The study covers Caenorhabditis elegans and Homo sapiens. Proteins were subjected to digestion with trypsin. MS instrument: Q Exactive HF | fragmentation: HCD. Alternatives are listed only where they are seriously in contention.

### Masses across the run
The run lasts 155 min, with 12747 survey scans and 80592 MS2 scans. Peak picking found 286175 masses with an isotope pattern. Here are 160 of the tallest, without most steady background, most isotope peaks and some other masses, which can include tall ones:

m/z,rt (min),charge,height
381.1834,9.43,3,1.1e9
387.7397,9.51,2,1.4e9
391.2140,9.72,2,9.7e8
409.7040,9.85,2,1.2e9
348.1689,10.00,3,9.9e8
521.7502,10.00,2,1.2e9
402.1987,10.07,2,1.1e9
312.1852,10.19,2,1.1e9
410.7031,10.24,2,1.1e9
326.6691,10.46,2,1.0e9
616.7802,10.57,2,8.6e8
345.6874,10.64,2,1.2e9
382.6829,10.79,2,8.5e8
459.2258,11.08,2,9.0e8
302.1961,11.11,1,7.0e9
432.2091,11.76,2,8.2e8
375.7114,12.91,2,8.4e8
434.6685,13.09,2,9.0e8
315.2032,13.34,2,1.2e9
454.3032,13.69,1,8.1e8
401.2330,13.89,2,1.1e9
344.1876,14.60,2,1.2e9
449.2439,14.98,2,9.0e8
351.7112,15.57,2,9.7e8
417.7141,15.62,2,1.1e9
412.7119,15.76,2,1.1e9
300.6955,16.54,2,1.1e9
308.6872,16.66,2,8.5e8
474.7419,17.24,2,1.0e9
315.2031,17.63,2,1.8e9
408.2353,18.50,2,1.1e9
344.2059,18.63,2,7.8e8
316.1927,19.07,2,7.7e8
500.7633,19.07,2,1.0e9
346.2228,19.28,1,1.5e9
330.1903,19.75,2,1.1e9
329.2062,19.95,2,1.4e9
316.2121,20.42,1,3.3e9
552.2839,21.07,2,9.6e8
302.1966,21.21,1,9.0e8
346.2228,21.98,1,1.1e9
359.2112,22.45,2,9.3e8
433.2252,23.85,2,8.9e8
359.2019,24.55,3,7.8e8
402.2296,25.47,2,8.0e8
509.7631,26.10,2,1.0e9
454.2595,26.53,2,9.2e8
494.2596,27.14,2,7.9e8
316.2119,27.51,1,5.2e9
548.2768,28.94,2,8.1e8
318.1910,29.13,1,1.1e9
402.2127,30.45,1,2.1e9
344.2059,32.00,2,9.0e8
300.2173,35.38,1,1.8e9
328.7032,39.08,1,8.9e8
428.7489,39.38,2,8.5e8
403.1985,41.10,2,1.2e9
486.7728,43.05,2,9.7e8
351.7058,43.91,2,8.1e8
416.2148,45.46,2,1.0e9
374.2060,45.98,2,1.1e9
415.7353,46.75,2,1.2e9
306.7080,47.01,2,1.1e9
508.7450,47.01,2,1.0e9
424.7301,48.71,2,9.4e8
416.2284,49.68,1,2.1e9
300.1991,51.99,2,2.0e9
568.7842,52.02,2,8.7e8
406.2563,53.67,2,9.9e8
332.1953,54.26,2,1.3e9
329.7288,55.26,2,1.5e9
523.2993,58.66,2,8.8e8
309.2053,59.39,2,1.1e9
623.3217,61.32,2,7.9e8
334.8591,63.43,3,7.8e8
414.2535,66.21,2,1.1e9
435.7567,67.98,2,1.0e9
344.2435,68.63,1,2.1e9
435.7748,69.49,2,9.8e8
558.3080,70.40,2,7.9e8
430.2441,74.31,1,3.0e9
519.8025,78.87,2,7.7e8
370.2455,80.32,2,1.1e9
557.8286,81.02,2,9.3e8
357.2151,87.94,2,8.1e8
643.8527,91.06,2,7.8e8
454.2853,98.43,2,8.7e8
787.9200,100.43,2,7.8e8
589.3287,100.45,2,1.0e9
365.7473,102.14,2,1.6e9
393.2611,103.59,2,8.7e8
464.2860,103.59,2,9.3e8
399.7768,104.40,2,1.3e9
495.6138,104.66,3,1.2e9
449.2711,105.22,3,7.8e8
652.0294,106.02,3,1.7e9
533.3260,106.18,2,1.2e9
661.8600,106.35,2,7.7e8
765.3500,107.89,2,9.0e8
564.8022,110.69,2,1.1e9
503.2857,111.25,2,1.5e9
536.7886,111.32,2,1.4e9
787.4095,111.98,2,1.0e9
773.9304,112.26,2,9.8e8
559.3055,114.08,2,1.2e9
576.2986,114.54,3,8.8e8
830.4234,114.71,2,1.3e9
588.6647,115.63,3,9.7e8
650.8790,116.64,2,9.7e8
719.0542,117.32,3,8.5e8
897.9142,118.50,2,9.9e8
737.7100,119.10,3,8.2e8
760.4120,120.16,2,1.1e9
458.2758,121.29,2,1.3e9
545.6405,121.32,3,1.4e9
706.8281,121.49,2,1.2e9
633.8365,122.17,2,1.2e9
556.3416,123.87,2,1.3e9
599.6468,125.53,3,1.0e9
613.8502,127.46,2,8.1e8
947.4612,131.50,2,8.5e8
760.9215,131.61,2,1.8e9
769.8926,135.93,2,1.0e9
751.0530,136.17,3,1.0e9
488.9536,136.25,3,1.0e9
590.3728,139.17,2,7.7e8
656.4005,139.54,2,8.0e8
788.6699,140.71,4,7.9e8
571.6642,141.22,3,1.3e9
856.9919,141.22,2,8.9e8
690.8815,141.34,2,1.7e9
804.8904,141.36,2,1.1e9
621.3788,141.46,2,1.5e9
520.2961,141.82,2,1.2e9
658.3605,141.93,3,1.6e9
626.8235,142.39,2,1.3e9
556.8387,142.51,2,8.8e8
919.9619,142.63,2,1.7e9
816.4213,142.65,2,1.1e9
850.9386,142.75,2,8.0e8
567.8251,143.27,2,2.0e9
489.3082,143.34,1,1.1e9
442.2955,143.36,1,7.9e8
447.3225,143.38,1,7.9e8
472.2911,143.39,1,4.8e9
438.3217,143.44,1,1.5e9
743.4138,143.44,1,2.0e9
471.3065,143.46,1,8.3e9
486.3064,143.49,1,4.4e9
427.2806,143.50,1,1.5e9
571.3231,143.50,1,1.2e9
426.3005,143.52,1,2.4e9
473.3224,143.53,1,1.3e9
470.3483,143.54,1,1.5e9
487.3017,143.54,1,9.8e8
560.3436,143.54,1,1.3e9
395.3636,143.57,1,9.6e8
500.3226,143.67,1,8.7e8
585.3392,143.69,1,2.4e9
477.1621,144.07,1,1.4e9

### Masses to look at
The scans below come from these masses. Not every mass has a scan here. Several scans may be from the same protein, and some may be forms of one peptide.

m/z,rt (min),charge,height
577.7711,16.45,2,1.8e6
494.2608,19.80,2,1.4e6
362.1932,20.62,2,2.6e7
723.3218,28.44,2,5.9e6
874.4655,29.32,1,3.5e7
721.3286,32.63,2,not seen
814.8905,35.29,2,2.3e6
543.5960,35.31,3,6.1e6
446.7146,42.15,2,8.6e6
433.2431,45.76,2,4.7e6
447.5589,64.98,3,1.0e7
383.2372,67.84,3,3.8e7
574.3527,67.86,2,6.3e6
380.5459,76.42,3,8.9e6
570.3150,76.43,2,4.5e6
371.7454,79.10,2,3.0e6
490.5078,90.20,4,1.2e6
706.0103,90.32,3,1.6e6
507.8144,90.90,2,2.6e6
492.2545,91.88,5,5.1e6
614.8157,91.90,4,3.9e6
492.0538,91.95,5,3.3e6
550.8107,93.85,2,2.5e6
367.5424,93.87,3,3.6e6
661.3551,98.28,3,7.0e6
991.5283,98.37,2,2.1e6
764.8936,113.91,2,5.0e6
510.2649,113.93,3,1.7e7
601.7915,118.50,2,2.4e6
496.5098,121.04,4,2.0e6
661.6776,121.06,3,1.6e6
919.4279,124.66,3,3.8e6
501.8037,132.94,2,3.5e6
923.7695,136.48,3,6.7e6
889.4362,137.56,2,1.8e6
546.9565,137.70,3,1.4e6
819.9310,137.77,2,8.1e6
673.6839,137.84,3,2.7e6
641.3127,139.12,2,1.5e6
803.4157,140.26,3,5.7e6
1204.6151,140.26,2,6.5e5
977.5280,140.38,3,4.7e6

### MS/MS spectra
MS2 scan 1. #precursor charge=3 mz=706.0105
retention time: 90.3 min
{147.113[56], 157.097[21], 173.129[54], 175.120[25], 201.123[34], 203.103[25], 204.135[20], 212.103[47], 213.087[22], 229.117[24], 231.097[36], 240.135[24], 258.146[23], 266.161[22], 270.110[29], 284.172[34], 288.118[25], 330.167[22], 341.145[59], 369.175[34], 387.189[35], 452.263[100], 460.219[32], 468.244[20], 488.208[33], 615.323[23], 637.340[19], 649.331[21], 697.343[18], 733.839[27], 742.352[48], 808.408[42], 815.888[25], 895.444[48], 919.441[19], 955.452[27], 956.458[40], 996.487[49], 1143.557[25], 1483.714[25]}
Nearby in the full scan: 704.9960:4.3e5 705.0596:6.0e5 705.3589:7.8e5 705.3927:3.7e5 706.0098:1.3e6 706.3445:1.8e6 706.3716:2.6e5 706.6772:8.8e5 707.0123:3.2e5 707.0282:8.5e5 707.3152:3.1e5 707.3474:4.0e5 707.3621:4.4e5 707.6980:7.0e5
What each peak is: 147.113 y1 | 157.097 b2 | 201.123 internal EV-CO | 203.103 internal TE-CO | 212.103 internal PN | 213.087 internal TE-H2O | 229.117 internal EV | 231.097 internal TE | 240.135 b3-H2O | 258.146 b3 | 266.161 y2-H2O | 270.110 internal GTE-H2O | 284.172 y2 | 288.118 internal GTE | 330.167 internal TEV | 341.145 internal PNE | 369.175 b4-H2O | 387.189 b4 | 452.263 y4 | 468.244 b5-H2O | 637.340 y6 | 733.839 y14-NH3++ | 742.352 y14++ | 808.408 y8 | 815.888 y15++ | 895.444 y9 | 955.452 b9-H2O | 996.487 y10 | 1143.557 y11
Top hit: VGTEVFPNEFTSGNGQPAHK (prob. 99%)
Protein: Beta-ureidopropionase (upb-1, Q19437)

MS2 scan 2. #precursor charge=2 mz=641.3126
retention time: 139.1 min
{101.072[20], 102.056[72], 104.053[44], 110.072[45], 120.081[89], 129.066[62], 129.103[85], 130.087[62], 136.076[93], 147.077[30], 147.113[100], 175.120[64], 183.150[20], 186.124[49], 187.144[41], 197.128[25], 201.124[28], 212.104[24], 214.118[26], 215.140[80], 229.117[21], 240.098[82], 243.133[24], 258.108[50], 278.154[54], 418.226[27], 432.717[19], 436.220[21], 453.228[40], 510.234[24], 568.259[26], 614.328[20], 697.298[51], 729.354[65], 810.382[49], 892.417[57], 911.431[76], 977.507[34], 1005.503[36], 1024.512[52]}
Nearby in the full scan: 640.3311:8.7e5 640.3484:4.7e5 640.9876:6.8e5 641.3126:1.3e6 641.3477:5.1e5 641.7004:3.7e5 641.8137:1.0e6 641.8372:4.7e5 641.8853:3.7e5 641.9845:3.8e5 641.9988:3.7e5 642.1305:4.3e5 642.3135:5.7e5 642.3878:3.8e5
What each peak is: 101.072 immonium Q | 102.056 a1 | 104.053 immonium M | 120.081 immonium F | 175.120 y1 | 240.098 b2-H2O | 258.108 b2 | 453.228 y3 | 568.259 y4 | 697.298 y5 | 810.382 y6 | 911.431 y7 | 1024.512 y8
Top hit: EQLTLEDFMR (prob. 99%)
Protein: Endocytosis protein RME-8 (rme-8, G5ED36)

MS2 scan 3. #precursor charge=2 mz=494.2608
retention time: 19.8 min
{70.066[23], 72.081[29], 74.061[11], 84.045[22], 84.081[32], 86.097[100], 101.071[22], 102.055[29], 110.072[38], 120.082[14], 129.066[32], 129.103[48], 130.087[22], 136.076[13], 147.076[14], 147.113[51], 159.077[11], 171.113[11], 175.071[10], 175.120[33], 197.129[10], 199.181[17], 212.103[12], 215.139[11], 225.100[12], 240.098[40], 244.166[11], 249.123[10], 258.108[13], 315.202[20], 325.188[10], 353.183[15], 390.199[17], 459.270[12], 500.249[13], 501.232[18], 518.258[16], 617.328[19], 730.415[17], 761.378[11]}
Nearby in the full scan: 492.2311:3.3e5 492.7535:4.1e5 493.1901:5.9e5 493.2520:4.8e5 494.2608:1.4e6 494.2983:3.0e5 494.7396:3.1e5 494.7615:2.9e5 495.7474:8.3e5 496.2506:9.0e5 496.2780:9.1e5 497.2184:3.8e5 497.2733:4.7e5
What each peak is: 72.081 immonium V | 84.045 immonium E-H2O | 84.081 immonium K-NH3 | 86.097 immonium L/I | 101.071 immonium Q | 102.055 a1 | 129.103 y1-H2O | 130.087 y1-NH3 | 147.113 y1 | 240.098 b2-H2O | 258.108 b2 | 353.183 b3-H2O | 390.199 y3 | 500.249 y4-H2O | 501.232 y4-NH3 | 518.258 y4 | 617.328 y5 | 730.415 y6
Top hit: EQLVQNEK (prob. 99%)
Protein: Uncharacterized protein (CELE_W05B5.1, F5GUH2)

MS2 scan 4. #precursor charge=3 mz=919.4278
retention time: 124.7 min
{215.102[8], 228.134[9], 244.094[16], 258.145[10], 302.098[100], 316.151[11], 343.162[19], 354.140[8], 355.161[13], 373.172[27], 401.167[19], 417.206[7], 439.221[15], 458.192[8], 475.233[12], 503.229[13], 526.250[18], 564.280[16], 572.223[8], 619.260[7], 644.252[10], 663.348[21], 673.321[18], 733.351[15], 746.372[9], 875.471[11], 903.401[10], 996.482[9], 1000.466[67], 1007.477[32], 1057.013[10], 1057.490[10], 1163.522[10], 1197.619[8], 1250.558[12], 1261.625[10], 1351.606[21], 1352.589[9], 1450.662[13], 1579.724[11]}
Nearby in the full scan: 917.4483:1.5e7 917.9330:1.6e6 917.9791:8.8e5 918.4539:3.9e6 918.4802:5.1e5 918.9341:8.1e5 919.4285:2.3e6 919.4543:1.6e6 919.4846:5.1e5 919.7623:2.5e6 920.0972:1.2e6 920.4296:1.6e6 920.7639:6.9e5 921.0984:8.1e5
What each peak is: 215.102 internal DV | 228.134 internal VQ | 244.094 internal QD | 258.145 y2-H2O | 302.098 b3 | 343.162 internal DVQ | 354.140 internal SHE | 373.172 a4 | 401.167 b4 | 439.221 y3 | 526.250 y4 | 564.280 internal PLSHE | 644.252 b6 | 663.348 internal PLSHEV | 673.321 y5 | 903.401 y7 | 1000.466 y8 | 1007.477 y17++ | 1057.013 y18++ | 1163.522 y9 | 1250.558 y10 | 1351.606 y11 | 1450.662 y12 | 1579.724 y13
Top hit: ADDVQDVPLSHEVTSYPTEFSYEK (prob. 99%)
Protein: 63 kDa sperm flagellar membrane protein (CELE_ZC247.1, G5EBP5)

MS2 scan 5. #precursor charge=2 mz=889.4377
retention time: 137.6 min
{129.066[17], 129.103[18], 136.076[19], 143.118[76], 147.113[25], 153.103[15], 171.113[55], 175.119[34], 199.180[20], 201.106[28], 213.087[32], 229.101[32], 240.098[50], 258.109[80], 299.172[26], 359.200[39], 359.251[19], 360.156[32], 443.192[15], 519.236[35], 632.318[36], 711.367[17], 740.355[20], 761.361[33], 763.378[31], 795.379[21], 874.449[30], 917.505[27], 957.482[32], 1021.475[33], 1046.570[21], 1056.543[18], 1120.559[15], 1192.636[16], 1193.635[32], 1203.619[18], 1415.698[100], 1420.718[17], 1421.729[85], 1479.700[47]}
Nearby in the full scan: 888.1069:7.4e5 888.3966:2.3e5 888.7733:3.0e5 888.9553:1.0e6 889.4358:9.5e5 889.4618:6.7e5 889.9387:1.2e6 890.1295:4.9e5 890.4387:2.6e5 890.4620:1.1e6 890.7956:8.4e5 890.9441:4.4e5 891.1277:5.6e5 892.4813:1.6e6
What each peak is: 143.118 a2 | 153.103 b2-H2O | 171.113 b2 | 175.119 y1 | 299.172 b3 | 359.200 y3 | 360.156 internal PDF | 519.236 y4 | 632.318 y5 | 740.355 y12++ | 761.361 y6 | 795.379 y13-H2O++ | 874.449 y7 | 957.482 y8-CH4SO | 1021.475 y8 | 1120.559 y9 | 1203.619 y10-CH4SO | 1415.698 y12-CH4SO | 1479.700 y12
Top hit: AVQPDFVM(+15.99)LELC(+57.02)PSR (prob. 99%)
Protein: TraB domain-containing protein (CELE_F38A5.2, H2KZA2)

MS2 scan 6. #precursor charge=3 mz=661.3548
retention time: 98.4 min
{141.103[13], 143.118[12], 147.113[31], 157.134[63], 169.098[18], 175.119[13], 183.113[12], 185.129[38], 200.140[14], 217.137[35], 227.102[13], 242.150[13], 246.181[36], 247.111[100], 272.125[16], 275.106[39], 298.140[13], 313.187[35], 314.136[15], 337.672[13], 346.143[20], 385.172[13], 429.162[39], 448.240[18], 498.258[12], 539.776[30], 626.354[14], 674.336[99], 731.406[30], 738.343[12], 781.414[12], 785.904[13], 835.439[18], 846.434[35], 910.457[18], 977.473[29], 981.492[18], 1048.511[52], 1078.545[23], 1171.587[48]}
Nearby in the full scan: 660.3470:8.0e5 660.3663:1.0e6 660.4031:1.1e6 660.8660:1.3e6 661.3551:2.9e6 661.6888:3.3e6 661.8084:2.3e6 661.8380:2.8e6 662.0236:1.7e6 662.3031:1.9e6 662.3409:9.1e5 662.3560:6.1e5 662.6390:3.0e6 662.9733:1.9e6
What each peak is: 147.113 y1 | 157.134 a2 | 185.129 b2 | 246.181 y2 | 272.125 internal VDG | 313.187 b3 | 314.136 internal PTD | 337.672 y6++ | 385.172 internal PTDA | 429.162 internal PESD | 448.240 y4 | 498.258 internal PTDAL | 674.336 y6 | 785.904 y15++ | 835.439 y16++ | 1171.587 y11
Top hit: ALQVDGVKPTDALPESDVK (prob. 90%)
Protein: Coiled-coil domain-containing protein 51 (CELE_ZC477.3, H2KZ70)

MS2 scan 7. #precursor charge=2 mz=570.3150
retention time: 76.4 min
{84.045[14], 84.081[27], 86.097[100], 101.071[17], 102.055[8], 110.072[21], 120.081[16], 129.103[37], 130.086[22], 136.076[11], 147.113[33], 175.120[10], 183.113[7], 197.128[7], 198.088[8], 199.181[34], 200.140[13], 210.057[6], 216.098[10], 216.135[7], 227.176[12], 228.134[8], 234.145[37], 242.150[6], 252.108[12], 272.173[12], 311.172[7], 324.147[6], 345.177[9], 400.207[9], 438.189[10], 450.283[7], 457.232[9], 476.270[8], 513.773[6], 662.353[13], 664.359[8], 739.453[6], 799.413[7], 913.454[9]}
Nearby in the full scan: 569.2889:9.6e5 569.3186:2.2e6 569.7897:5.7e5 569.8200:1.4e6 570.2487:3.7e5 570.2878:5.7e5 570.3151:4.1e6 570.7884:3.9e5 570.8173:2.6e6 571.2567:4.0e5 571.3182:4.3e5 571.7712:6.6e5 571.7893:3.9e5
What each peak is: 84.045 immonium E-H2O | 84.081 immonium K-NH3 | 86.097 immonium L/I | 102.055 immonium E | 110.072 immonium H | 129.103 y1-H2O | 130.086 y1-NH3 | 147.113 y1 | 199.181 a2 | 200.140 internal LN-CO | 216.135 y2-H2O | 227.176 b2 | 228.134 internal LN | 234.145 y2 | 252.108 internal NH | 324.147 internal HW | 345.177 y3-H2O | 400.207 y6++ | 438.189 internal NHW | 457.232 y7++ | 476.270 y4 | 513.773 y8++ | 662.353 y5 | 664.359 b5 | 799.413 y6 | 913.454 y7
Top hit: LLNHWLESK (prob. 99%)
Protein: Probable clathrin heavy chain 1 (chc-1, P34574)

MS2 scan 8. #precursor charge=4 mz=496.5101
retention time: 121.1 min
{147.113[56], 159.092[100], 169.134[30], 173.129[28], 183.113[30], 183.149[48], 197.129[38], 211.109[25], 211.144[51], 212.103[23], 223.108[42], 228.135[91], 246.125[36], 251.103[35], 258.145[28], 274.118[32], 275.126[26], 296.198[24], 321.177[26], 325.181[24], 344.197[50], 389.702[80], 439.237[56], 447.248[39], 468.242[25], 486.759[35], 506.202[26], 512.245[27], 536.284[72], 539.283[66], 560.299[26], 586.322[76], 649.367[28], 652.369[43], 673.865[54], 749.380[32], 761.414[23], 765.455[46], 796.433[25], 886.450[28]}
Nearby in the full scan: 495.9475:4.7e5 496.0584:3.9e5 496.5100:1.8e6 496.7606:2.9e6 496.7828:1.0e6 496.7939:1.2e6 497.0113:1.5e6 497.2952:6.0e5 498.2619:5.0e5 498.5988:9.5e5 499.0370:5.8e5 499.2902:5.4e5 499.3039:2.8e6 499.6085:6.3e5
What each peak is: 147.113 y1 | 159.092 immonium W | 223.108 a2 | 251.103 b2 | 258.145 y2-H2O | 506.202 b4-H2O | 586.322 y5 | 673.865 y11++ | 749.380 y6 | 761.414 internal PLIHHY | 886.450 y7
Top hit: YSWSIPLIHHYPNVEK (prob. 90%)
Protein: Probable glycerol-3-phosphate acyltransferase, mitochondrial (acl-6, Q22949)

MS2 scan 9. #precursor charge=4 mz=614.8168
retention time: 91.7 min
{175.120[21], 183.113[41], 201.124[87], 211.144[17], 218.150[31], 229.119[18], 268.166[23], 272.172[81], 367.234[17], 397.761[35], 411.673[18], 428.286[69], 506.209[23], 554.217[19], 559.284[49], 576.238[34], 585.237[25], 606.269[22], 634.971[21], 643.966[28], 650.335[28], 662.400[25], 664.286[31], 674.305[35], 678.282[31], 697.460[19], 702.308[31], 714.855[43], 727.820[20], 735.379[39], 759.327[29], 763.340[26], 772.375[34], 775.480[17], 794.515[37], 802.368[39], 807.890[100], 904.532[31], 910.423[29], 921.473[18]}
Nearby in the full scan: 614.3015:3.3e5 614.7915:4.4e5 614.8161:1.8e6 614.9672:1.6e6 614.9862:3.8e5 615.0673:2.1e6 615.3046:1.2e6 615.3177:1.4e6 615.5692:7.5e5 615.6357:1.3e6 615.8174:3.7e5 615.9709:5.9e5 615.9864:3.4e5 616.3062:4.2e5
What each peak is: 201.124 y2-NH3 | 211.144 internal PL | 218.150 y2 | 268.166 internal PGL | 367.234 internal PGLV | 397.761 y8++ | 428.286 y4 | 506.209 b9++ | 576.238 b11-H2O++ | 585.237 b11++ | 606.269 b17+++ | 643.966 b18+++ | 678.282 b12++ | 697.460 y7 | 702.308 b6 | 727.820 b13++ | 759.327 b7 | 763.340 b14++ | 794.515 y8
Top hit: EREATDGHDGTWVAHPGLVPLAK (prob. 99%)
Protein: Bifunctional glyoxylate cycle protein (icl-1, Q10663)

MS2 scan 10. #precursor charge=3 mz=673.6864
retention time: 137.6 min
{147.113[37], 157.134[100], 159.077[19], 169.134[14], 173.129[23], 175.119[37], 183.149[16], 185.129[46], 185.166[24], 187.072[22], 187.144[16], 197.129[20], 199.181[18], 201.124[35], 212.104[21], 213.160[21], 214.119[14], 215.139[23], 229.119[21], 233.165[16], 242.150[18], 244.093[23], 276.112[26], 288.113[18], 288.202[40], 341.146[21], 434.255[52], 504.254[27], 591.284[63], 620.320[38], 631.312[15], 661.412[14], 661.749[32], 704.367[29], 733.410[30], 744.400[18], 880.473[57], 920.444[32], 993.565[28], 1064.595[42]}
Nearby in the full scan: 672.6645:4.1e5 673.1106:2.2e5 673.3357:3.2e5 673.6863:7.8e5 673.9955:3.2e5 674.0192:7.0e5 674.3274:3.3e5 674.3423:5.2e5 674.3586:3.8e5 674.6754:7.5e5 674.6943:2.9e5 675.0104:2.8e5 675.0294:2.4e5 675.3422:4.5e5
What each peak is: 147.113 y1 | 157.134 a2 | 185.129 b2 | 242.150 b3 | 434.255 y3 | 620.320 y5 | 733.410 y6 | 880.473 y7 | 993.565 y8 | 1064.595 y9
Top hit: AIGEQNENVAIFLADMRK (prob. 99%)
Protein: Coiled-coil domain-containing protein 51 (CELE_ZC477.3, H2KZ70)

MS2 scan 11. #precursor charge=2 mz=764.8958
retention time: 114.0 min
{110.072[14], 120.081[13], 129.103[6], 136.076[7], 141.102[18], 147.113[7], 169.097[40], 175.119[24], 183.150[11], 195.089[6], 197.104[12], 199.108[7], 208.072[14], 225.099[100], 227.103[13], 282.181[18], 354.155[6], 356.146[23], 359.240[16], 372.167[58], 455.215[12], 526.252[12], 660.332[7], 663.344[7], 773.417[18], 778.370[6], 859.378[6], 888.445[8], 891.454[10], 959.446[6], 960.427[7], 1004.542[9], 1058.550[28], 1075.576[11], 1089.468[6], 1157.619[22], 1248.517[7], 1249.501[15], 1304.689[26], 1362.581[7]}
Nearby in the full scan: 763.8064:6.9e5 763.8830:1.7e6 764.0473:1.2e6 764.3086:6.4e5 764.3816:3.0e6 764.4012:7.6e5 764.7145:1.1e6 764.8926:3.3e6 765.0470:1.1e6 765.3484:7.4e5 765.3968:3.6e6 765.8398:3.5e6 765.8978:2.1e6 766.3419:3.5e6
What each peak is: 110.072 immonium H | 120.081 immonium F | 175.119 y1 | 197.104 a2 | 225.099 b2 | 354.155 b3-H2O | 359.240 y3 | 372.167 b3 | 660.332 y6 | 773.417 y7 | 888.445 y8 | 1058.550 y10 | 1157.619 y11 | 1304.689 y12
Top hit: SHFVGLDIGEDAIR (prob. 99%)
Protein: Methyltransferase domain-containing protein (rips-1, O01593)

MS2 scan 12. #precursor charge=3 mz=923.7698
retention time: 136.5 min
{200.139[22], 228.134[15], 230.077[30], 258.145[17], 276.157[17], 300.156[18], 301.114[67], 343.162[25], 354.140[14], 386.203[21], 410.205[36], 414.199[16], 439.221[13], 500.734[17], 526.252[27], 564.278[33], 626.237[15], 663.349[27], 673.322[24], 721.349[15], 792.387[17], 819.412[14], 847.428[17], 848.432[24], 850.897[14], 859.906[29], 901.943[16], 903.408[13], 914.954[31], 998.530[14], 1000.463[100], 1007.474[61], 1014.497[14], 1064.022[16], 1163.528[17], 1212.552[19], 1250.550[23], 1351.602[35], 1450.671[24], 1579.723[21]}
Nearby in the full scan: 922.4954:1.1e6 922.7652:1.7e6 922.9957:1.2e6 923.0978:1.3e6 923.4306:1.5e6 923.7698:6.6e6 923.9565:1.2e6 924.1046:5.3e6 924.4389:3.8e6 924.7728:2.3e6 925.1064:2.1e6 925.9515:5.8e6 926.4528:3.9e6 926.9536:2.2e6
What each peak is: 200.139 internal NL-CO | 228.134 internal NL | 230.077 internal DN | 258.145 y2-H2O | 276.157 y2 | 301.114 b3 | 343.162 internal DNL | 354.140 internal SHE | 386.203 a4 | 414.199 b4 | 439.221 y3 | 500.734 y8++ | 526.252 y4 | 564.278 internal PLSHE | 626.237 b6-NH3 | 663.349 internal PLSHEV | 673.322 y5 | 903.408 y7 | 1000.463 y8 | 1007.474 y17++ | 1064.022 y18++ | 1163.528 y9 | 1250.550 y10 | 1351.602 y11 | 1450.671 y12 | 1579.723 y13
Top hit: ADNLNDIPLSHEVTSYPTEFSYEK (prob. 99%)
Protein: 63 kDa sperm flagellar membrane protein (CELE_ZC247.1, G5EBP5)

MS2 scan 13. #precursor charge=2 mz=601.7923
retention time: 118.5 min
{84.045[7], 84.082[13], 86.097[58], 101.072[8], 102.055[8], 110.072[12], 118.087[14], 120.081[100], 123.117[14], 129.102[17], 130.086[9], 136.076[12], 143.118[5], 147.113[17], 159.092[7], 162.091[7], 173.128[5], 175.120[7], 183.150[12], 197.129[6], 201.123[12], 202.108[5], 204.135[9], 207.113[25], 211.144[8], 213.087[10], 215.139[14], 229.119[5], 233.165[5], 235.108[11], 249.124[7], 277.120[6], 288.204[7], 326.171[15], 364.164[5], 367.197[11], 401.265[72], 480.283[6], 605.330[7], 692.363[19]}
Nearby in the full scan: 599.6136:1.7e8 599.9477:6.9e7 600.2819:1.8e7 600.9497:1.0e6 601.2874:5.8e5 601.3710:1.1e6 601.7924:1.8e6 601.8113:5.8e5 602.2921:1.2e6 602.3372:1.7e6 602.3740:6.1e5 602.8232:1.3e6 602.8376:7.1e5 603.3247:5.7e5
What each peak is: 84.045 immonium E-H2O | 84.082 immonium K-NH3 | 86.097 immonium L/I | 102.055 immonium E | 120.081 immonium F | 129.102 y1-H2O | 130.086 y1-NH3 | 136.076 immonium Y | 147.113 y1 | 201.123 internal DL-CO | 204.135 y2 | 207.113 a2 | 213.087 internal PD | 229.119 internal DL | 235.108 b2 | 249.124 internal FE-CO | 277.120 internal FE | 326.171 internal PDL | 364.164 b3-H2O | 367.197 y3 | 480.283 y4 | 692.363 y6
Top hit: FSFEPDLYGK (prob. 99%)
Protein: Glutathione peroxidase (gpx-7, A8WFK6)

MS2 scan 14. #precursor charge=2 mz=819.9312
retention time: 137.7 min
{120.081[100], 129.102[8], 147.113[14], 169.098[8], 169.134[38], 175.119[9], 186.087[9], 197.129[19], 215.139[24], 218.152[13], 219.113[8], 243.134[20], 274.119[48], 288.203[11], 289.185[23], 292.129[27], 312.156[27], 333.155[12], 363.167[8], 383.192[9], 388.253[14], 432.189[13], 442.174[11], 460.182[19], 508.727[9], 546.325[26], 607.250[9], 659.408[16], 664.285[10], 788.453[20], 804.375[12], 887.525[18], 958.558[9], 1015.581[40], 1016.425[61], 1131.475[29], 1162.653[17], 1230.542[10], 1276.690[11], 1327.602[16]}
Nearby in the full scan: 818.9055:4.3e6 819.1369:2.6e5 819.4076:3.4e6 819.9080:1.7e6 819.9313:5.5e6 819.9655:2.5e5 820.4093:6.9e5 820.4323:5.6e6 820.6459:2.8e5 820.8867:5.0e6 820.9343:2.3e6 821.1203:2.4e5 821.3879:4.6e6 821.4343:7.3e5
What each peak is: 120.081 immonium F | 129.102 y1-H2O | 147.113 y1 | 186.087 internal AN | 215.139 internal EL-CO | 218.152 y2 | 219.113 internal FA | 243.134 internal EL | 274.119 b3-H2O | 289.185 y3 | 292.129 b3 | 333.155 internal FAN | 363.167 b4 | 388.253 y4 | 460.182 b5-NH3 | 546.325 y6 | 607.250 b6-NH3 | 659.408 y7 | 788.453 y8 | 887.525 y9 | 958.558 y10 | 1015.581 y11 | 1162.653 y12 | 1276.690 y13
Top hit: GSFANFGAVELGTVAAK (prob. 99%)
Protein: Acetyl-CoA C-acetyltransferase (CELE_T02G5.7, Q22101)

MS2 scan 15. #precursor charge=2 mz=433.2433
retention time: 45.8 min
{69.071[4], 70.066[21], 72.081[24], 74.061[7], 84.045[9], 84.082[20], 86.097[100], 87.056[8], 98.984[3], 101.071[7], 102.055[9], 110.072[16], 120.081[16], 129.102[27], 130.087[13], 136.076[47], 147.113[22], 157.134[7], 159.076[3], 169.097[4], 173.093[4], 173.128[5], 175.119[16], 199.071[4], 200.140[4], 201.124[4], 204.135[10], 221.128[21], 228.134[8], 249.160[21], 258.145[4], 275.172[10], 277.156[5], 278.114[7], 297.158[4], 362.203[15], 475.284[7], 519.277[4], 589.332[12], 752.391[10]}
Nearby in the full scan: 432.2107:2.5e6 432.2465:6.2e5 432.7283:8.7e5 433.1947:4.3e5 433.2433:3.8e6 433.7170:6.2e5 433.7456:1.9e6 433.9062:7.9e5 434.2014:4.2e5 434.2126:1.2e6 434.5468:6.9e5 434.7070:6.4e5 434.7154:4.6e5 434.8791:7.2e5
What each peak is: 84.082 immonium K-NH3 | 86.097 immonium L/I | 87.056 immonium N | 129.102 y1-H2O | 130.087 y1-NH3 | 136.076 immonium Y | 147.113 y1 | 159.076 internal SA | 173.093 y4-NH3++ | 173.128 internal LS-CO | 200.140 internal NL-CO | 201.124 internal LS | 204.135 y2 | 228.134 internal NL | 249.160 a2 | 258.145 y3-NH3 | 275.172 y3 | 277.156 b2 | 278.114 internal YN | 362.203 y4 | 475.284 y5 | 589.332 y6 | 752.391 y7
Top hit: IYNLSAGK (prob. 99%)
Protein: NUC153 domain-containing protein (nol-10, Q19974)

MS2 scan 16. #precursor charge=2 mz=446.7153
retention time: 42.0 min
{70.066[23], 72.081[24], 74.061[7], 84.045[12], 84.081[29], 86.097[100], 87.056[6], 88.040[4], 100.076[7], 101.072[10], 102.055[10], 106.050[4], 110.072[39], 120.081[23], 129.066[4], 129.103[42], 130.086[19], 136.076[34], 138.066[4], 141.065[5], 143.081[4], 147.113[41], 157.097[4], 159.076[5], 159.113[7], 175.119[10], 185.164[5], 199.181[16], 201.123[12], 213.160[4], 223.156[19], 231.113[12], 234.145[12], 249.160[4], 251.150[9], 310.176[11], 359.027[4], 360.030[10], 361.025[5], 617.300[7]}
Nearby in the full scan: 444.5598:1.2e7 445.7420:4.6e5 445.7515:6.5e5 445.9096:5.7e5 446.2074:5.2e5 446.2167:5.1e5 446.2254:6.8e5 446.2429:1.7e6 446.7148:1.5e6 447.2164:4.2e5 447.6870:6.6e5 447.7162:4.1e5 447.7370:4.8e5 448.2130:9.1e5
What each peak is: none
Top hit: no peptide assigned

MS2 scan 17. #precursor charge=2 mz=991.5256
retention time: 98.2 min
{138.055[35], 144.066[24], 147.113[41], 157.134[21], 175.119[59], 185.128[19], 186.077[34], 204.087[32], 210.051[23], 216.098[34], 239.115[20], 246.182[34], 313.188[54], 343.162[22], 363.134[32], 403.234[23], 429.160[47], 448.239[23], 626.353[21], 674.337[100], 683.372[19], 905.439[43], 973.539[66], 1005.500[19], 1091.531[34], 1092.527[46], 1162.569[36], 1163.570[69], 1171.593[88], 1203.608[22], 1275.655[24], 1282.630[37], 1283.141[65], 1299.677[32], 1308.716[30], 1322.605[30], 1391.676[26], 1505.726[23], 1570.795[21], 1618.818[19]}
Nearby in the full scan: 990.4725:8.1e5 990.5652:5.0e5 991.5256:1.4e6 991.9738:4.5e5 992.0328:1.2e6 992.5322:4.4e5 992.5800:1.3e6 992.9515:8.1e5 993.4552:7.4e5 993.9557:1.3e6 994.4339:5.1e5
Same neutral mass as scan 6, in a different charge state and at about the same time. The peaks in common include scan 6's b2, b3, y1, y2, y4, y6 and y11.
What each peak is: 147.113 y1 | 157.134 a2 | 185.128 b2 | 246.182 y2 | 313.188 b3 | 343.162 internal QVD | 429.160 internal PESD | 448.239 y4 | 674.337 y6 | 683.372 b7 | 1171.593 y11 | 1299.677 y12 | 1308.716 b13 | 1570.795 y15
Top hit: ALQVDGVKPTDALPESDVK (prob. 99%)
Protein: Coiled-coil domain-containing protein 51 (CELE_ZC477.3, H2KZ70)

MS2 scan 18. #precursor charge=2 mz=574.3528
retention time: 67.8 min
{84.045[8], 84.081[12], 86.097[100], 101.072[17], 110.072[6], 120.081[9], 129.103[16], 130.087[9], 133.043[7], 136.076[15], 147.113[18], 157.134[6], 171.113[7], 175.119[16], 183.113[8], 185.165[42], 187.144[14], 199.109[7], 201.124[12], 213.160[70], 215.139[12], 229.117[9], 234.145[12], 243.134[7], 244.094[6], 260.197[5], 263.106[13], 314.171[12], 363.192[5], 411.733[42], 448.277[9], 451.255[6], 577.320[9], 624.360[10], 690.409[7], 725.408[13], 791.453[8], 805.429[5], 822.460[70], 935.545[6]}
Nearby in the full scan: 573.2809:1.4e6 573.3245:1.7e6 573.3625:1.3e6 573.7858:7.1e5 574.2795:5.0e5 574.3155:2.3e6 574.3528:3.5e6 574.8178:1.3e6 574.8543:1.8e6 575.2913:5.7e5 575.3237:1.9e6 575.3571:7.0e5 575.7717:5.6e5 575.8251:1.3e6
What each peak is: 84.045 immonium Q-NH3 | 86.097 immonium L/I | 101.072 immonium Q | 110.072 immonium H | 171.113 internal PT-CO | 175.119 y1 | 185.165 a2 | 199.109 internal PT | 213.160 b2 | 411.733 y7++ | 624.360 y5 | 725.408 y6 | 805.429 y7-NH3 | 822.460 y7 | 935.545 y8
Top hit: VLIPTAQHIR (prob. 99%)
Protein: Bifunctional glyoxylate cycle protein (icl-1, Q10663)
Probable second peptide in the scan: LDQTIETLSK, charge 2, m/z 574.32; its peaks: 147.113 y1 | 229.117 b2 | 234.145 y2 | 448.277 y4 | 577.320 y5 | 690.409 y6 | 791.453 y7

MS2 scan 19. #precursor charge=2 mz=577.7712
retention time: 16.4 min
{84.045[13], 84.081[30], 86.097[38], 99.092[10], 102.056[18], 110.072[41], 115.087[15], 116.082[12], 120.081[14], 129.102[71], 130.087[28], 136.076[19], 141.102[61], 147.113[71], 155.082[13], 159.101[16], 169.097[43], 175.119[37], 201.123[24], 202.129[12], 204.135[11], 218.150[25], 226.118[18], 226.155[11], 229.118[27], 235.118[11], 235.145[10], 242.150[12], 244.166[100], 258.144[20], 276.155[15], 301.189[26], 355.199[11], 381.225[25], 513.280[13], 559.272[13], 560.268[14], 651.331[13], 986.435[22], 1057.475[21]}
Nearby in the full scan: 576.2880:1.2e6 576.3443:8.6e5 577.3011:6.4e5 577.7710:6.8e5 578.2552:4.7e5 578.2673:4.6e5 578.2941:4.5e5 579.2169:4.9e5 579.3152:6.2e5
What each peak is: 84.045 immonium Q-NH3 | 84.081 immonium K-NH3 | 129.102 y1-H2O | 130.087 y1-NH3 | 136.076 immonium Y | 141.102 a2 | 147.113 y1 | 169.097 b2 | 226.118 b3 | 651.331 y6 | 986.435 y9 | 1057.475 y10
Top hit: PAGYDTQSSTK (prob. 99%)
Protein: Isoform a of ABC transporter ced-7 (ced-7, P34358-2) (or a close relative)

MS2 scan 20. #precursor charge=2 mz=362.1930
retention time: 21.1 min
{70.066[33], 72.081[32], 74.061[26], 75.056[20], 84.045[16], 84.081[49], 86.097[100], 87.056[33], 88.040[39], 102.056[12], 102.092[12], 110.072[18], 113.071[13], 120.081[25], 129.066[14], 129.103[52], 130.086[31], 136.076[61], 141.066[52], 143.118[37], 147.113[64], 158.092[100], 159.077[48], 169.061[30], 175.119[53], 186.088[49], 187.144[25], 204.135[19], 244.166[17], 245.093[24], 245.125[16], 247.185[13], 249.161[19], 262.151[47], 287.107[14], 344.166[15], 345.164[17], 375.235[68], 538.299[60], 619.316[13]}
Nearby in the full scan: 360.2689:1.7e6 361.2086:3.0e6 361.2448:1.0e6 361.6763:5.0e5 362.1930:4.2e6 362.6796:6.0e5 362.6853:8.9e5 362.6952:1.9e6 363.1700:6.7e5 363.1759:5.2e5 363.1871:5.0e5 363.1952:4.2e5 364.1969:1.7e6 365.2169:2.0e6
What each peak is: 86.097 immonium L/I | 87.056 a2 | 136.076 immonium Y | 158.092 a3 | 175.119 y1 | 186.088 b3 | 375.235 y3 | 538.299 y4
Top hit: GGAYSLR (prob. 35%)
Protein: Angiopoietin-related protein 6 (ANGPTL6, Q8NI99, Homo sapiens), if the peptide is right

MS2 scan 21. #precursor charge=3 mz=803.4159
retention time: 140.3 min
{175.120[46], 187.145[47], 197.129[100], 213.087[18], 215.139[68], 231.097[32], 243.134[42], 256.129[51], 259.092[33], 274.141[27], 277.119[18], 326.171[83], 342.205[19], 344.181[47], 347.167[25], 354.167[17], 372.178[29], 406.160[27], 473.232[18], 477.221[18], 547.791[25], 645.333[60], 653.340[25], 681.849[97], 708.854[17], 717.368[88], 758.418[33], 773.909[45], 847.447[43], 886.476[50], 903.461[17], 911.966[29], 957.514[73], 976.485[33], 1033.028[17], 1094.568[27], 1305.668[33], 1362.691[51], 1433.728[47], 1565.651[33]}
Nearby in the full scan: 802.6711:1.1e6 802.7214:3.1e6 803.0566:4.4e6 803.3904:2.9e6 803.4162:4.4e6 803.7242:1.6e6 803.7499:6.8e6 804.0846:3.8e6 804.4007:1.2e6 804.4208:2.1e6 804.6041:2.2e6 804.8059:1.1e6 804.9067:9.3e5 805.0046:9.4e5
What each peak is: 175.120 y1 | 187.145 a2 | 197.129 b2-H2O | 213.087 internal TE-H2O | 215.139 b2 | 231.097 internal TE | 243.134 internal EL | 259.092 internal EE | 277.119 internal EF | 326.171 b3-H2O | 344.181 b3 | 347.167 y3 | 354.167 internal ELE-H2O | 372.178 internal ELE | 406.160 internal EEF | 547.791 y10++ | 645.333 y6 | 653.340 y12++ | 681.849 y13++ | 708.854 y14-NH3++ | 717.368 y14++ | 758.418 y7 | 773.909 y15++ | 847.447 y16++ | 886.476 y8 | 903.461 y17-NH3++ | 911.966 y17++ | 957.514 y9 | 976.485 y18++ | 1033.028 y19++ | 1094.568 y10 | 1305.668 y12 | 1362.691 y13 | 1433.728 y14
Top hit: LTELEEFIAGPNHAQIGQIGDR (prob. 99%)
Protein: Probable clathrin heavy chain 1 (chc-1, P34574)

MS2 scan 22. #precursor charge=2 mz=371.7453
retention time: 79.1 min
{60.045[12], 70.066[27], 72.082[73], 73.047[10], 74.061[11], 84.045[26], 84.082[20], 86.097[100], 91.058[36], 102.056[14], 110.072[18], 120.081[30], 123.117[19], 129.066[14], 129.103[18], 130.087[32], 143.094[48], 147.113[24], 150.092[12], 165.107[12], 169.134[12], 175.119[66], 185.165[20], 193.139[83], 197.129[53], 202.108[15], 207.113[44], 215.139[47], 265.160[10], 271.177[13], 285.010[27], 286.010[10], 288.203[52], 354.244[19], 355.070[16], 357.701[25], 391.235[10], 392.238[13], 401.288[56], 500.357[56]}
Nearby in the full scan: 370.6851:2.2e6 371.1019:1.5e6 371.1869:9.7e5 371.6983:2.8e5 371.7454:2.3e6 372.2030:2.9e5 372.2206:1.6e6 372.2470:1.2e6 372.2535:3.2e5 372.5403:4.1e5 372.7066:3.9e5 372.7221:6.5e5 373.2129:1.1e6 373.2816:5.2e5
What each peak is: none
Top hit: unidentified

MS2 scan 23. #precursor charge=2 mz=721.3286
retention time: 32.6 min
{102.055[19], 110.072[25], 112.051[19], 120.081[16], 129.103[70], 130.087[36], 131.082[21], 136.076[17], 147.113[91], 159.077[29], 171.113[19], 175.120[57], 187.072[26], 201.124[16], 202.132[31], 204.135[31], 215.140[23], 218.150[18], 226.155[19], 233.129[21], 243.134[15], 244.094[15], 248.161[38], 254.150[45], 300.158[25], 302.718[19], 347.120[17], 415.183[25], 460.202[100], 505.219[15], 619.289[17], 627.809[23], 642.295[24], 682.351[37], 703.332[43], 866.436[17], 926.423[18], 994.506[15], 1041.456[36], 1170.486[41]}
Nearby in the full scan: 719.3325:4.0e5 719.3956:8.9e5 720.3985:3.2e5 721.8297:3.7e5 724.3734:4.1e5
What each peak is: 102.055 immonium E | 129.103 y1-H2O | 130.087 y1-NH3 | 131.082 a2 | 136.076 immonium Y | 147.113 y1 | 159.077 b2 | 248.161 y2 | 254.150 b3-H2O | 642.295 y10++ | 682.351 y5 | 926.423 y7 | 1041.456 y8 | 1170.486 y9
Top hit: GTLEDEDYRDTK (prob. 99%)
Protein: KIF-binding protein (CELE_F33C8.4, Q17680)

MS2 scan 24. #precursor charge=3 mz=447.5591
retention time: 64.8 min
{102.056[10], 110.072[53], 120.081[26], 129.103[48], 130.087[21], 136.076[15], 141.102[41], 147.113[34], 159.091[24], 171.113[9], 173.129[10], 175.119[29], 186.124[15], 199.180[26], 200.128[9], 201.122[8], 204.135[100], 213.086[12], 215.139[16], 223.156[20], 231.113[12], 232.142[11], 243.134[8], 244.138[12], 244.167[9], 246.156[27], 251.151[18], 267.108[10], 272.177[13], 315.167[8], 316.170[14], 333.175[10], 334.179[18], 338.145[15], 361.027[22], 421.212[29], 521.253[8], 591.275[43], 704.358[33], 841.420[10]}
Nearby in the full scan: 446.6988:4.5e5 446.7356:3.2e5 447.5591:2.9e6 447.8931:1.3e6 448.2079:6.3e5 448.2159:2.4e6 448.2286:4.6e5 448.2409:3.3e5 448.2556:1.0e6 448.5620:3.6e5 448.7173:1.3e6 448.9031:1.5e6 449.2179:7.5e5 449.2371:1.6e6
What each peak is: none
Top hit: no peptide assigned

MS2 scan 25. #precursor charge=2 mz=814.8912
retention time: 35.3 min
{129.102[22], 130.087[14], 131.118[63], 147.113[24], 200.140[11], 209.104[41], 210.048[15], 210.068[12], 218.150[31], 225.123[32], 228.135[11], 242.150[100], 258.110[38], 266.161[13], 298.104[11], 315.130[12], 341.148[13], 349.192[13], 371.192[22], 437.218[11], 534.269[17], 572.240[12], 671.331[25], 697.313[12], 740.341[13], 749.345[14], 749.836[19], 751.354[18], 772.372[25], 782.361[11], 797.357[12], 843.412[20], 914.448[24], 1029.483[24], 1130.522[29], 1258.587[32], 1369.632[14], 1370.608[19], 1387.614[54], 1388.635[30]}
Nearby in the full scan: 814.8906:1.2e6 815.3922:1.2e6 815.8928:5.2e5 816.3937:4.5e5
What each peak is: 129.102 y1-H2O | 130.087 y1-NH3 | 147.113 y1 | 200.140 y2-H2O | 218.150 y2 | 225.123 b2-NH3 | 242.150 b2 | 258.110 internal QE | 315.130 internal QEG | 349.192 y3 | 371.192 b3 | 534.269 y5 | 671.331 y6 | 697.313 b7-H2O | 749.345 y15-H2O++ | 749.836 y15-NH3++ | 772.372 y7 | 843.412 y8 | 914.448 y9 | 1029.483 y10 | 1130.522 y11 | 1258.587 y13 | 1369.632 y14-H2O | 1370.608 y14-NH3 | 1387.614 y14
Top hit: IQEGATDAATHNAMAK (prob. 99%)
Protein: Probable clathrin heavy chain 1 (chc-1, P34574)

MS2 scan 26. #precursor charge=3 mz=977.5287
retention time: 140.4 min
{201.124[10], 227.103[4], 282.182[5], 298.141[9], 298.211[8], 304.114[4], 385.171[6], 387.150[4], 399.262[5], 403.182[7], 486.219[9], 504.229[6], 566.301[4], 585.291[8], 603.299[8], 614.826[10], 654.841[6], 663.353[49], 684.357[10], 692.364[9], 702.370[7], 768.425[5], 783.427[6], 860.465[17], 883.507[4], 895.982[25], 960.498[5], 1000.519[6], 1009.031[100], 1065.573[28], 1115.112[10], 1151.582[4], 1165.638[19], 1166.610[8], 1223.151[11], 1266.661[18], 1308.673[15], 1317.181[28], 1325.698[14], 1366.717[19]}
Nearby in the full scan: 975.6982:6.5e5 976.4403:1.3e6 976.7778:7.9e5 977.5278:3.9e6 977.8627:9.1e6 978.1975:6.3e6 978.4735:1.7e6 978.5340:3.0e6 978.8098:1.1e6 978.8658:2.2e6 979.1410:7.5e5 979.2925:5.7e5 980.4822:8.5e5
What each peak is: 201.124 internal VT | 227.103 internal PE | 298.141 internal PEA | 298.211 b3 | 304.114 internal TSD | 385.171 internal EAPS | 399.262 b4 | 403.182 internal VTSD | 566.301 y9++ | 614.826 y10++ | 654.841 y11-NH3++ | 663.353 y11++ | 684.357 b7-H2O | 702.370 b7 | 768.425 y13++ | 783.427 b8-H2O | 860.465 y15++ | 895.982 y16++ | 960.498 y17++ | 1000.519 y18-NH3++ | 1009.031 y18++ | 1065.573 y19++ | 1115.112 y20++ | 1165.638 y21++ | 1223.151 y22++ | 1266.661 y23++ | 1308.673 y11-NH3 | 1317.181 y24++ | 1325.698 y11 | 1366.717 y25++
Top hit: VVVTSDTVIPEAPSPIPPPAQFEEVRR (prob. 99%)
Protein: Uncharacterized protein (CELE_W05B5.1, F5GUH2)

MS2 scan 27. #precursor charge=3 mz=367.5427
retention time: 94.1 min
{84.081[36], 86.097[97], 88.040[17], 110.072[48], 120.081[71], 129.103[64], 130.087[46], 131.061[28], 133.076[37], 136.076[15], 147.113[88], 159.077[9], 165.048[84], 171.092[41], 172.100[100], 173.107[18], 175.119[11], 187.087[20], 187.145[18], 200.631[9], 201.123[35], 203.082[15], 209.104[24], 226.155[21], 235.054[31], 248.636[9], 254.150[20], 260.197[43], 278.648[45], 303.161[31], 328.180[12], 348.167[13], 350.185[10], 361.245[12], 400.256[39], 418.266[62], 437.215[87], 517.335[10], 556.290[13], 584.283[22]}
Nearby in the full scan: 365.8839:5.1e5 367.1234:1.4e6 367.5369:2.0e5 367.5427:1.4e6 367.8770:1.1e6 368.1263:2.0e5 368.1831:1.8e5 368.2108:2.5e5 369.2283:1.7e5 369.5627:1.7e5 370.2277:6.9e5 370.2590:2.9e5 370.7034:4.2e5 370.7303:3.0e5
What each peak is: 84.081 immonium K-NH3 | 86.097 immonium L/I | 88.040 a1 | 110.072 immonium H | 120.081 immonium F | 129.103 y1-H2O | 130.087 y1-NH3 | 147.113 y1 | 159.077 internal GT | 200.631 y4-H2O++ | 201.123 a2 | 209.104 internal HA | 260.197 y2 | 348.167 b3-H2O | 361.245 y3 | 400.256 y4-H2O | 418.266 y4 | 437.215 b4 | 517.335 y5 | 556.290 a5 | 584.283 b5
Top hit: DIHAFVGTLK (prob. 99%)
Protein: Probable phospholipid-transporting ATPase tat-5 (tat-5, G5EBH1)

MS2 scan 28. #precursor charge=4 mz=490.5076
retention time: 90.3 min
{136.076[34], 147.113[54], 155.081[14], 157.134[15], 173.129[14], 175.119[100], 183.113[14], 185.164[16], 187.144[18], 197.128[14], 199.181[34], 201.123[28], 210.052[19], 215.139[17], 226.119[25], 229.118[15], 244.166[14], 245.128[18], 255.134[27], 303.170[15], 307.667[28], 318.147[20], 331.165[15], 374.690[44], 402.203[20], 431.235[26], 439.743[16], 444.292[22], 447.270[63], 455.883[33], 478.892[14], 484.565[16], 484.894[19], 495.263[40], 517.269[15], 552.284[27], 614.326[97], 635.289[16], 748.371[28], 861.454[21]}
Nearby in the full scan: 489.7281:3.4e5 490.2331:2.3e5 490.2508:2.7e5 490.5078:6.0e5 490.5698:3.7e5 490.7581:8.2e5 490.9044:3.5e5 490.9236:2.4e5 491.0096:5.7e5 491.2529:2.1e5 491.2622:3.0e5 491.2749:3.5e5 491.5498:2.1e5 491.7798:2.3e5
What each peak is: 175.119 y1 | 226.119 internal PQ | 307.667 y5++ | 318.147 b5++ | 374.690 b6++ | 431.235 b7++ | 495.263 b8++ | 517.269 y4 | 552.284 b9++ | 614.326 y5 | 635.289 b5 | 748.371 b6 | 861.454 b7
Top hit: DRHPELIQNLEPQVDR (prob. 99%)
Protein: Uncharacterized protein F37A4.1 (F37A4.1, P41879)

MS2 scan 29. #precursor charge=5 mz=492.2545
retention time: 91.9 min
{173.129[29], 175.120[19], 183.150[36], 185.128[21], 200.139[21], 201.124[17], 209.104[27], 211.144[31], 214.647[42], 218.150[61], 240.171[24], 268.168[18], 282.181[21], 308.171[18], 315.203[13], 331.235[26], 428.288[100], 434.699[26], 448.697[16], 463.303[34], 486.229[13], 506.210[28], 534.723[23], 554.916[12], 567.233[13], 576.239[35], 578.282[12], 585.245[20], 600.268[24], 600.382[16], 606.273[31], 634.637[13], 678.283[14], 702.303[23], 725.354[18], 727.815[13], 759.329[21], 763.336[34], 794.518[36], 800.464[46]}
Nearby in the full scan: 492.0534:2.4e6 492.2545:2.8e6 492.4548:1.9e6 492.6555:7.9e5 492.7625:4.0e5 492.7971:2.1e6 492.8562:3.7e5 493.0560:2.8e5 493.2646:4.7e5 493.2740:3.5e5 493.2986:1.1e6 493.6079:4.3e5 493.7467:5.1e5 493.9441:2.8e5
What each peak is: 183.150 internal PL-CO | 185.128 internal LA | 200.139 y2-H2O | 201.124 y2-NH3 | 209.104 internal AH | 211.144 internal PL | 214.647 y4++ | 218.150 y2 | 268.168 internal PGL | 282.181 internal PLA | 308.171 internal VAH | 331.235 y3 | 428.288 y4 | 448.697 b8++ | 486.229 b4 | 506.210 b9++ | 534.723 b10++ | 554.916 b15+++ | 576.239 b11-H2O++ | 585.245 b11++ | 606.273 b17+++ | 678.283 b12++ | 702.303 b6 | 727.815 b13++ | 759.329 b7 | 763.336 b14++ | 794.518 y8
Top hit: EREATDGHDGTWVAHPGLVPLAK as its M+1 isotope (prob. 99%)
Protein: Bifunctional glyoxylate cycle protein (icl-1, Q10663)

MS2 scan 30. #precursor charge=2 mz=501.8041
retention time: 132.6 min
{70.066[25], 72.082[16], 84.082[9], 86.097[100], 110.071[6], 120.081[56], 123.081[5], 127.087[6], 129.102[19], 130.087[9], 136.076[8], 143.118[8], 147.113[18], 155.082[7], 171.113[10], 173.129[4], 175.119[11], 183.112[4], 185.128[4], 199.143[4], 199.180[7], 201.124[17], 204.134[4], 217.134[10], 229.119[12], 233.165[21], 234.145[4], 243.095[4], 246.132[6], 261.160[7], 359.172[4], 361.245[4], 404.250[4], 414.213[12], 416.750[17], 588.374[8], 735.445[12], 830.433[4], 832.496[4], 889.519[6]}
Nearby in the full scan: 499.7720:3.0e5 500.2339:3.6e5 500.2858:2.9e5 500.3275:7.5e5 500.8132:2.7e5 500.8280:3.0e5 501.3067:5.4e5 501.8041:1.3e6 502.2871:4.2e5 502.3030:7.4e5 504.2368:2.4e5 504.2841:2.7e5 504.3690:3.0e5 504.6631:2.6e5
What each peak is: 70.066 immonium P | 84.082 immonium K-NH3 | 86.097 immonium L/I | 120.081 immonium F | 127.087 internal GP-CO | 129.102 y1-H2O | 130.087 y1-NH3 | 143.118 a2 | 147.113 y1 | 155.082 internal GP | 171.113 b2 | 359.172 internal PFN | 361.245 y3 | 416.750 y7++ | 588.374 y5 | 735.445 y6 | 832.496 y7 | 889.519 y8
Top hit: LGPFNLTLK (prob. 99%)
Protein: Histone deacetylase 1 (hda-1, O17695)

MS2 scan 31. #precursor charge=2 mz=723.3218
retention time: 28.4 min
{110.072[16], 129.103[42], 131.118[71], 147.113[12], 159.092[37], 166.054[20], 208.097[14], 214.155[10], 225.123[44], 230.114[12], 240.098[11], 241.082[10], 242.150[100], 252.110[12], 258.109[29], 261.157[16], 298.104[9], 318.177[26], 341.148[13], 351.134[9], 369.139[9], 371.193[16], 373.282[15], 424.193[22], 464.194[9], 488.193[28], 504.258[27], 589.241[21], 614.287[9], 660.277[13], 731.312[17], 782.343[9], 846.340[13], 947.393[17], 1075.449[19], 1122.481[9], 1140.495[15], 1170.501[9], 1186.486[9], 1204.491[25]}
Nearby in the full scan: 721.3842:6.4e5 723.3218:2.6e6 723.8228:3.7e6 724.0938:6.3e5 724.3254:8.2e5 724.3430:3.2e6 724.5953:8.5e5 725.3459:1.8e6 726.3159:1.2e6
Against scan 25, this peptide measures about 183.14 Da lighter. Recurring here: scan 25's b2 and b3. Shifted by that mass: that scan's y3 to 166.054 (y1 here), y5 to 351.134 (y3 here), y6 to 488.193 (y4 here), y7 to 589.241 (y5 here), y8 to 660.277 (y6 here).
What each peak is: 110.072 immonium H | 166.054 y1 | 214.155 a2 | 225.123 b2-NH3 | 230.114 internal GAT | 240.098 internal QE-H2O | 242.150 b2 | 252.110 internal HN | 258.109 internal QE | 351.134 y3 | 371.193 b3 | 424.193 y4-CH4SO | 488.193 y4 | 589.241 y5 | 660.277 y6 | 731.312 y7 | 782.343 y8-CH4SO | 846.340 y8 | 947.393 y9 | 1075.449 y11 | 1140.495 y12-CH4SO | 1186.486 y12-H2O | 1204.491 y12
Top hit: IQEGATDAATHNAM(+15.99) (prob. 99%)
Protein: Probable clathrin heavy chain 1 (chc-1, P34574)

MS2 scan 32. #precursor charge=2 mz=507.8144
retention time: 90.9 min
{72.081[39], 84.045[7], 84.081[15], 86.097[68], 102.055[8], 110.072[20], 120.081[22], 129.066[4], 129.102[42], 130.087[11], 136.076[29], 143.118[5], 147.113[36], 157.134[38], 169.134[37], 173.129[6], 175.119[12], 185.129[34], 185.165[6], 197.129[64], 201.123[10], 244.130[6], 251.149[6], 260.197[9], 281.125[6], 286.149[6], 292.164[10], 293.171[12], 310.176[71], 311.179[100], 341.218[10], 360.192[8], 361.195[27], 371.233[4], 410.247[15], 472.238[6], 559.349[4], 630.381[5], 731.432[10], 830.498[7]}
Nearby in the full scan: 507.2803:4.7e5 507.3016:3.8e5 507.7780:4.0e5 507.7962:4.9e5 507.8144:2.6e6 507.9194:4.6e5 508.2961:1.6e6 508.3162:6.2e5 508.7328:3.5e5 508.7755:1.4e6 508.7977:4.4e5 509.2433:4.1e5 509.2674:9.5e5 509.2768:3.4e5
What each peak is: 72.081 immonium V | 84.045 immonium E-H2O | 84.081 immonium K-NH3 | 86.097 immonium L/I | 102.055 immonium E | 129.102 y1-H2O | 130.087 y1-NH3 | 147.113 y1 | 157.134 a2 | 185.129 b2 | 244.130 internal TAA | 260.197 y2 | 371.233 y3-H2O | 559.349 y5 | 630.381 y6 | 731.432 y7 | 830.498 y8
Top hit: ALVTAAVEIK (prob. 99%)
Protein: Acetyl-CoA C-acetyltransferase (CELE_T02G5.7, Q22101)

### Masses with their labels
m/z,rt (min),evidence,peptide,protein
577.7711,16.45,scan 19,PAGYDTQSSTK,ced-7 (or a close relative)
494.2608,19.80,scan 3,EQLVQNEK,Uncharacterized protein (F5GUH2)
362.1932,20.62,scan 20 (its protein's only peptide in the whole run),GGAYSLR (only a guess),"ANGPTL6, if the peptide is right (rests on one peptide)"
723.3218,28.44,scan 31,IQEGATDAATHNAM(+15.99),chc-1
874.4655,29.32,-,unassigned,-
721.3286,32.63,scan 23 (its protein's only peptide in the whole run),GTLEDEDYRDTK,KIF-binding protein (Q17680) (rests on one peptide)
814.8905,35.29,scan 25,IQEGATDAATHNAMAK,chc-1
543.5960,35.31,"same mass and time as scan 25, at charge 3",IQEGATDAATHNAMAK,chc-1
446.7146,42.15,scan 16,unassigned,-
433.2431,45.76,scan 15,IYNLSAGK,nol-10
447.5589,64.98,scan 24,unassigned,-
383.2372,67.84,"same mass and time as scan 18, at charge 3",VLIPTAQHIR,icl-1
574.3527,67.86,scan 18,VLIPTAQHIR,icl-1
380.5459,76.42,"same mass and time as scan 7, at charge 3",LLNHWLESK,chc-1
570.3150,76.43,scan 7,LLNHWLESK,chc-1
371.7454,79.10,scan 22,unassigned,-
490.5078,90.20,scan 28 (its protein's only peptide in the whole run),DRHPELIQNLEPQVDR,F37A4.1 (rests on one peptide)
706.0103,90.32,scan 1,VGTEVFPNEFTSGNGQPAHK,upb-1
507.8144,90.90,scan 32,ALVTAAVEIK,Acetyl-CoA C-acetyltransferase (Q22101)
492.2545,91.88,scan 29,EREATDGHDGTWVAHPGLVPLAK as its M+1 isotope,icl-1
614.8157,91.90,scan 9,EREATDGHDGTWVAHPGLVPLAK,icl-1
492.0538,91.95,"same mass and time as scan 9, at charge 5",EREATDGHDGTWVAHPGLVPLAK,icl-1
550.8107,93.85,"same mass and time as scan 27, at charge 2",DIHAFVGTLK,tat-5
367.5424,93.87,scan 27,DIHAFVGTLK,tat-5
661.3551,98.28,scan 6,ALQVDGVKPTDALPESDVK,Coiled-coil domain-containing protein 51 (H2KZ70)
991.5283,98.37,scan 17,ALQVDGVKPTDALPESDVK,Coiled-coil domain-containing protein 51 (H2KZ70)
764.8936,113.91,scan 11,SHFVGLDIGEDAIR,rips-1
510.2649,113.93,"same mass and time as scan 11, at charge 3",SHFVGLDIGEDAIR,rips-1
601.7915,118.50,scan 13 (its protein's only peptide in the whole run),FSFEPDLYGK,gpx-7 (rests on one peptide)
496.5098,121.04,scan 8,YSWSIPLIHHYPNVEK,acl-6
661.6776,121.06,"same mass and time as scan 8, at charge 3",YSWSIPLIHHYPNVEK,acl-6
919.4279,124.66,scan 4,ADDVQDVPLSHEVTSYPTEFSYEK,63 kDa sperm flagellar membrane protein (G5EBP5)
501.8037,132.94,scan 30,LGPFNLTLK,hda-1
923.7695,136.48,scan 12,ADNLNDIPLSHEVTSYPTEFSYEK,63 kDa sperm flagellar membrane protein (G5EBP5)
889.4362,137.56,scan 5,AVQPDFVM(+15.99)LELC(+57.02)PSR,TraB domain-containing protein (H2KZA2)
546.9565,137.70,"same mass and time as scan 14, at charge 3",GSFANFGAVELGTVAAK,Acetyl-CoA C-acetyltransferase (Q22101)
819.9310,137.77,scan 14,GSFANFGAVELGTVAAK,Acetyl-CoA C-acetyltransferase (Q22101)
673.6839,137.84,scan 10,AIGEQNENVAIFLADMRK,Coiled-coil domain-containing protein 51 (H2KZ70)
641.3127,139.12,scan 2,EQLTLEDFMR,rme-8
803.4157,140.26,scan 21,LTELEEFIAGPNHAQIGQIGDR,chc-1
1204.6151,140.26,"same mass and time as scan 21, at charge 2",LTELEEFIAGPNHAQIGQIGDR,chc-1
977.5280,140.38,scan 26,VVVTSDTVIPEAPSPIPPPAQFEEVRR,Uncharacterized protein (F5GUH2)

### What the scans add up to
- Scans 3 and 26: 2 peptides of Uncharacterized protein (CELE_W05B5.1, F5GUH2). These scans cover residues 57-83 and 173-180 of its 226 residues.
- Scans 4 and 12: 2 peptides of 63 kDa sperm flagellar membrane protein (CELE_ZC247.1, G5EBP5). These scans cover residues 2094-2117 and 2479-2502 of its 4389 residues.
- Scans 6, 10 and 17: 2 peptides of Coiled-coil domain-containing protein 51 (CELE_ZC477.3, H2KZ70). These scans cover residues 200-236 of its 330 residues.
- Scans 7, 21, 25 and 31: 4 peptides of Probable clathrin heavy chain 1 (chc-1, P34574). These scans cover residues 859-883 and 1185-1206 of its 1681 residues.
- Scans 9, 18 and 29: 2 peptides of Bifunctional glyoxylate cycle protein (icl-1, Q10663). These scans cover residues 197-206 and 790-812 of its 968 residues.
- Scans 14 and 32: 2 peptides of Acetyl-CoA C-acetyltransferase (CELE_T02G5.7, Q22101). These scans cover residues 21-37 and 96-105 of its 390 residues.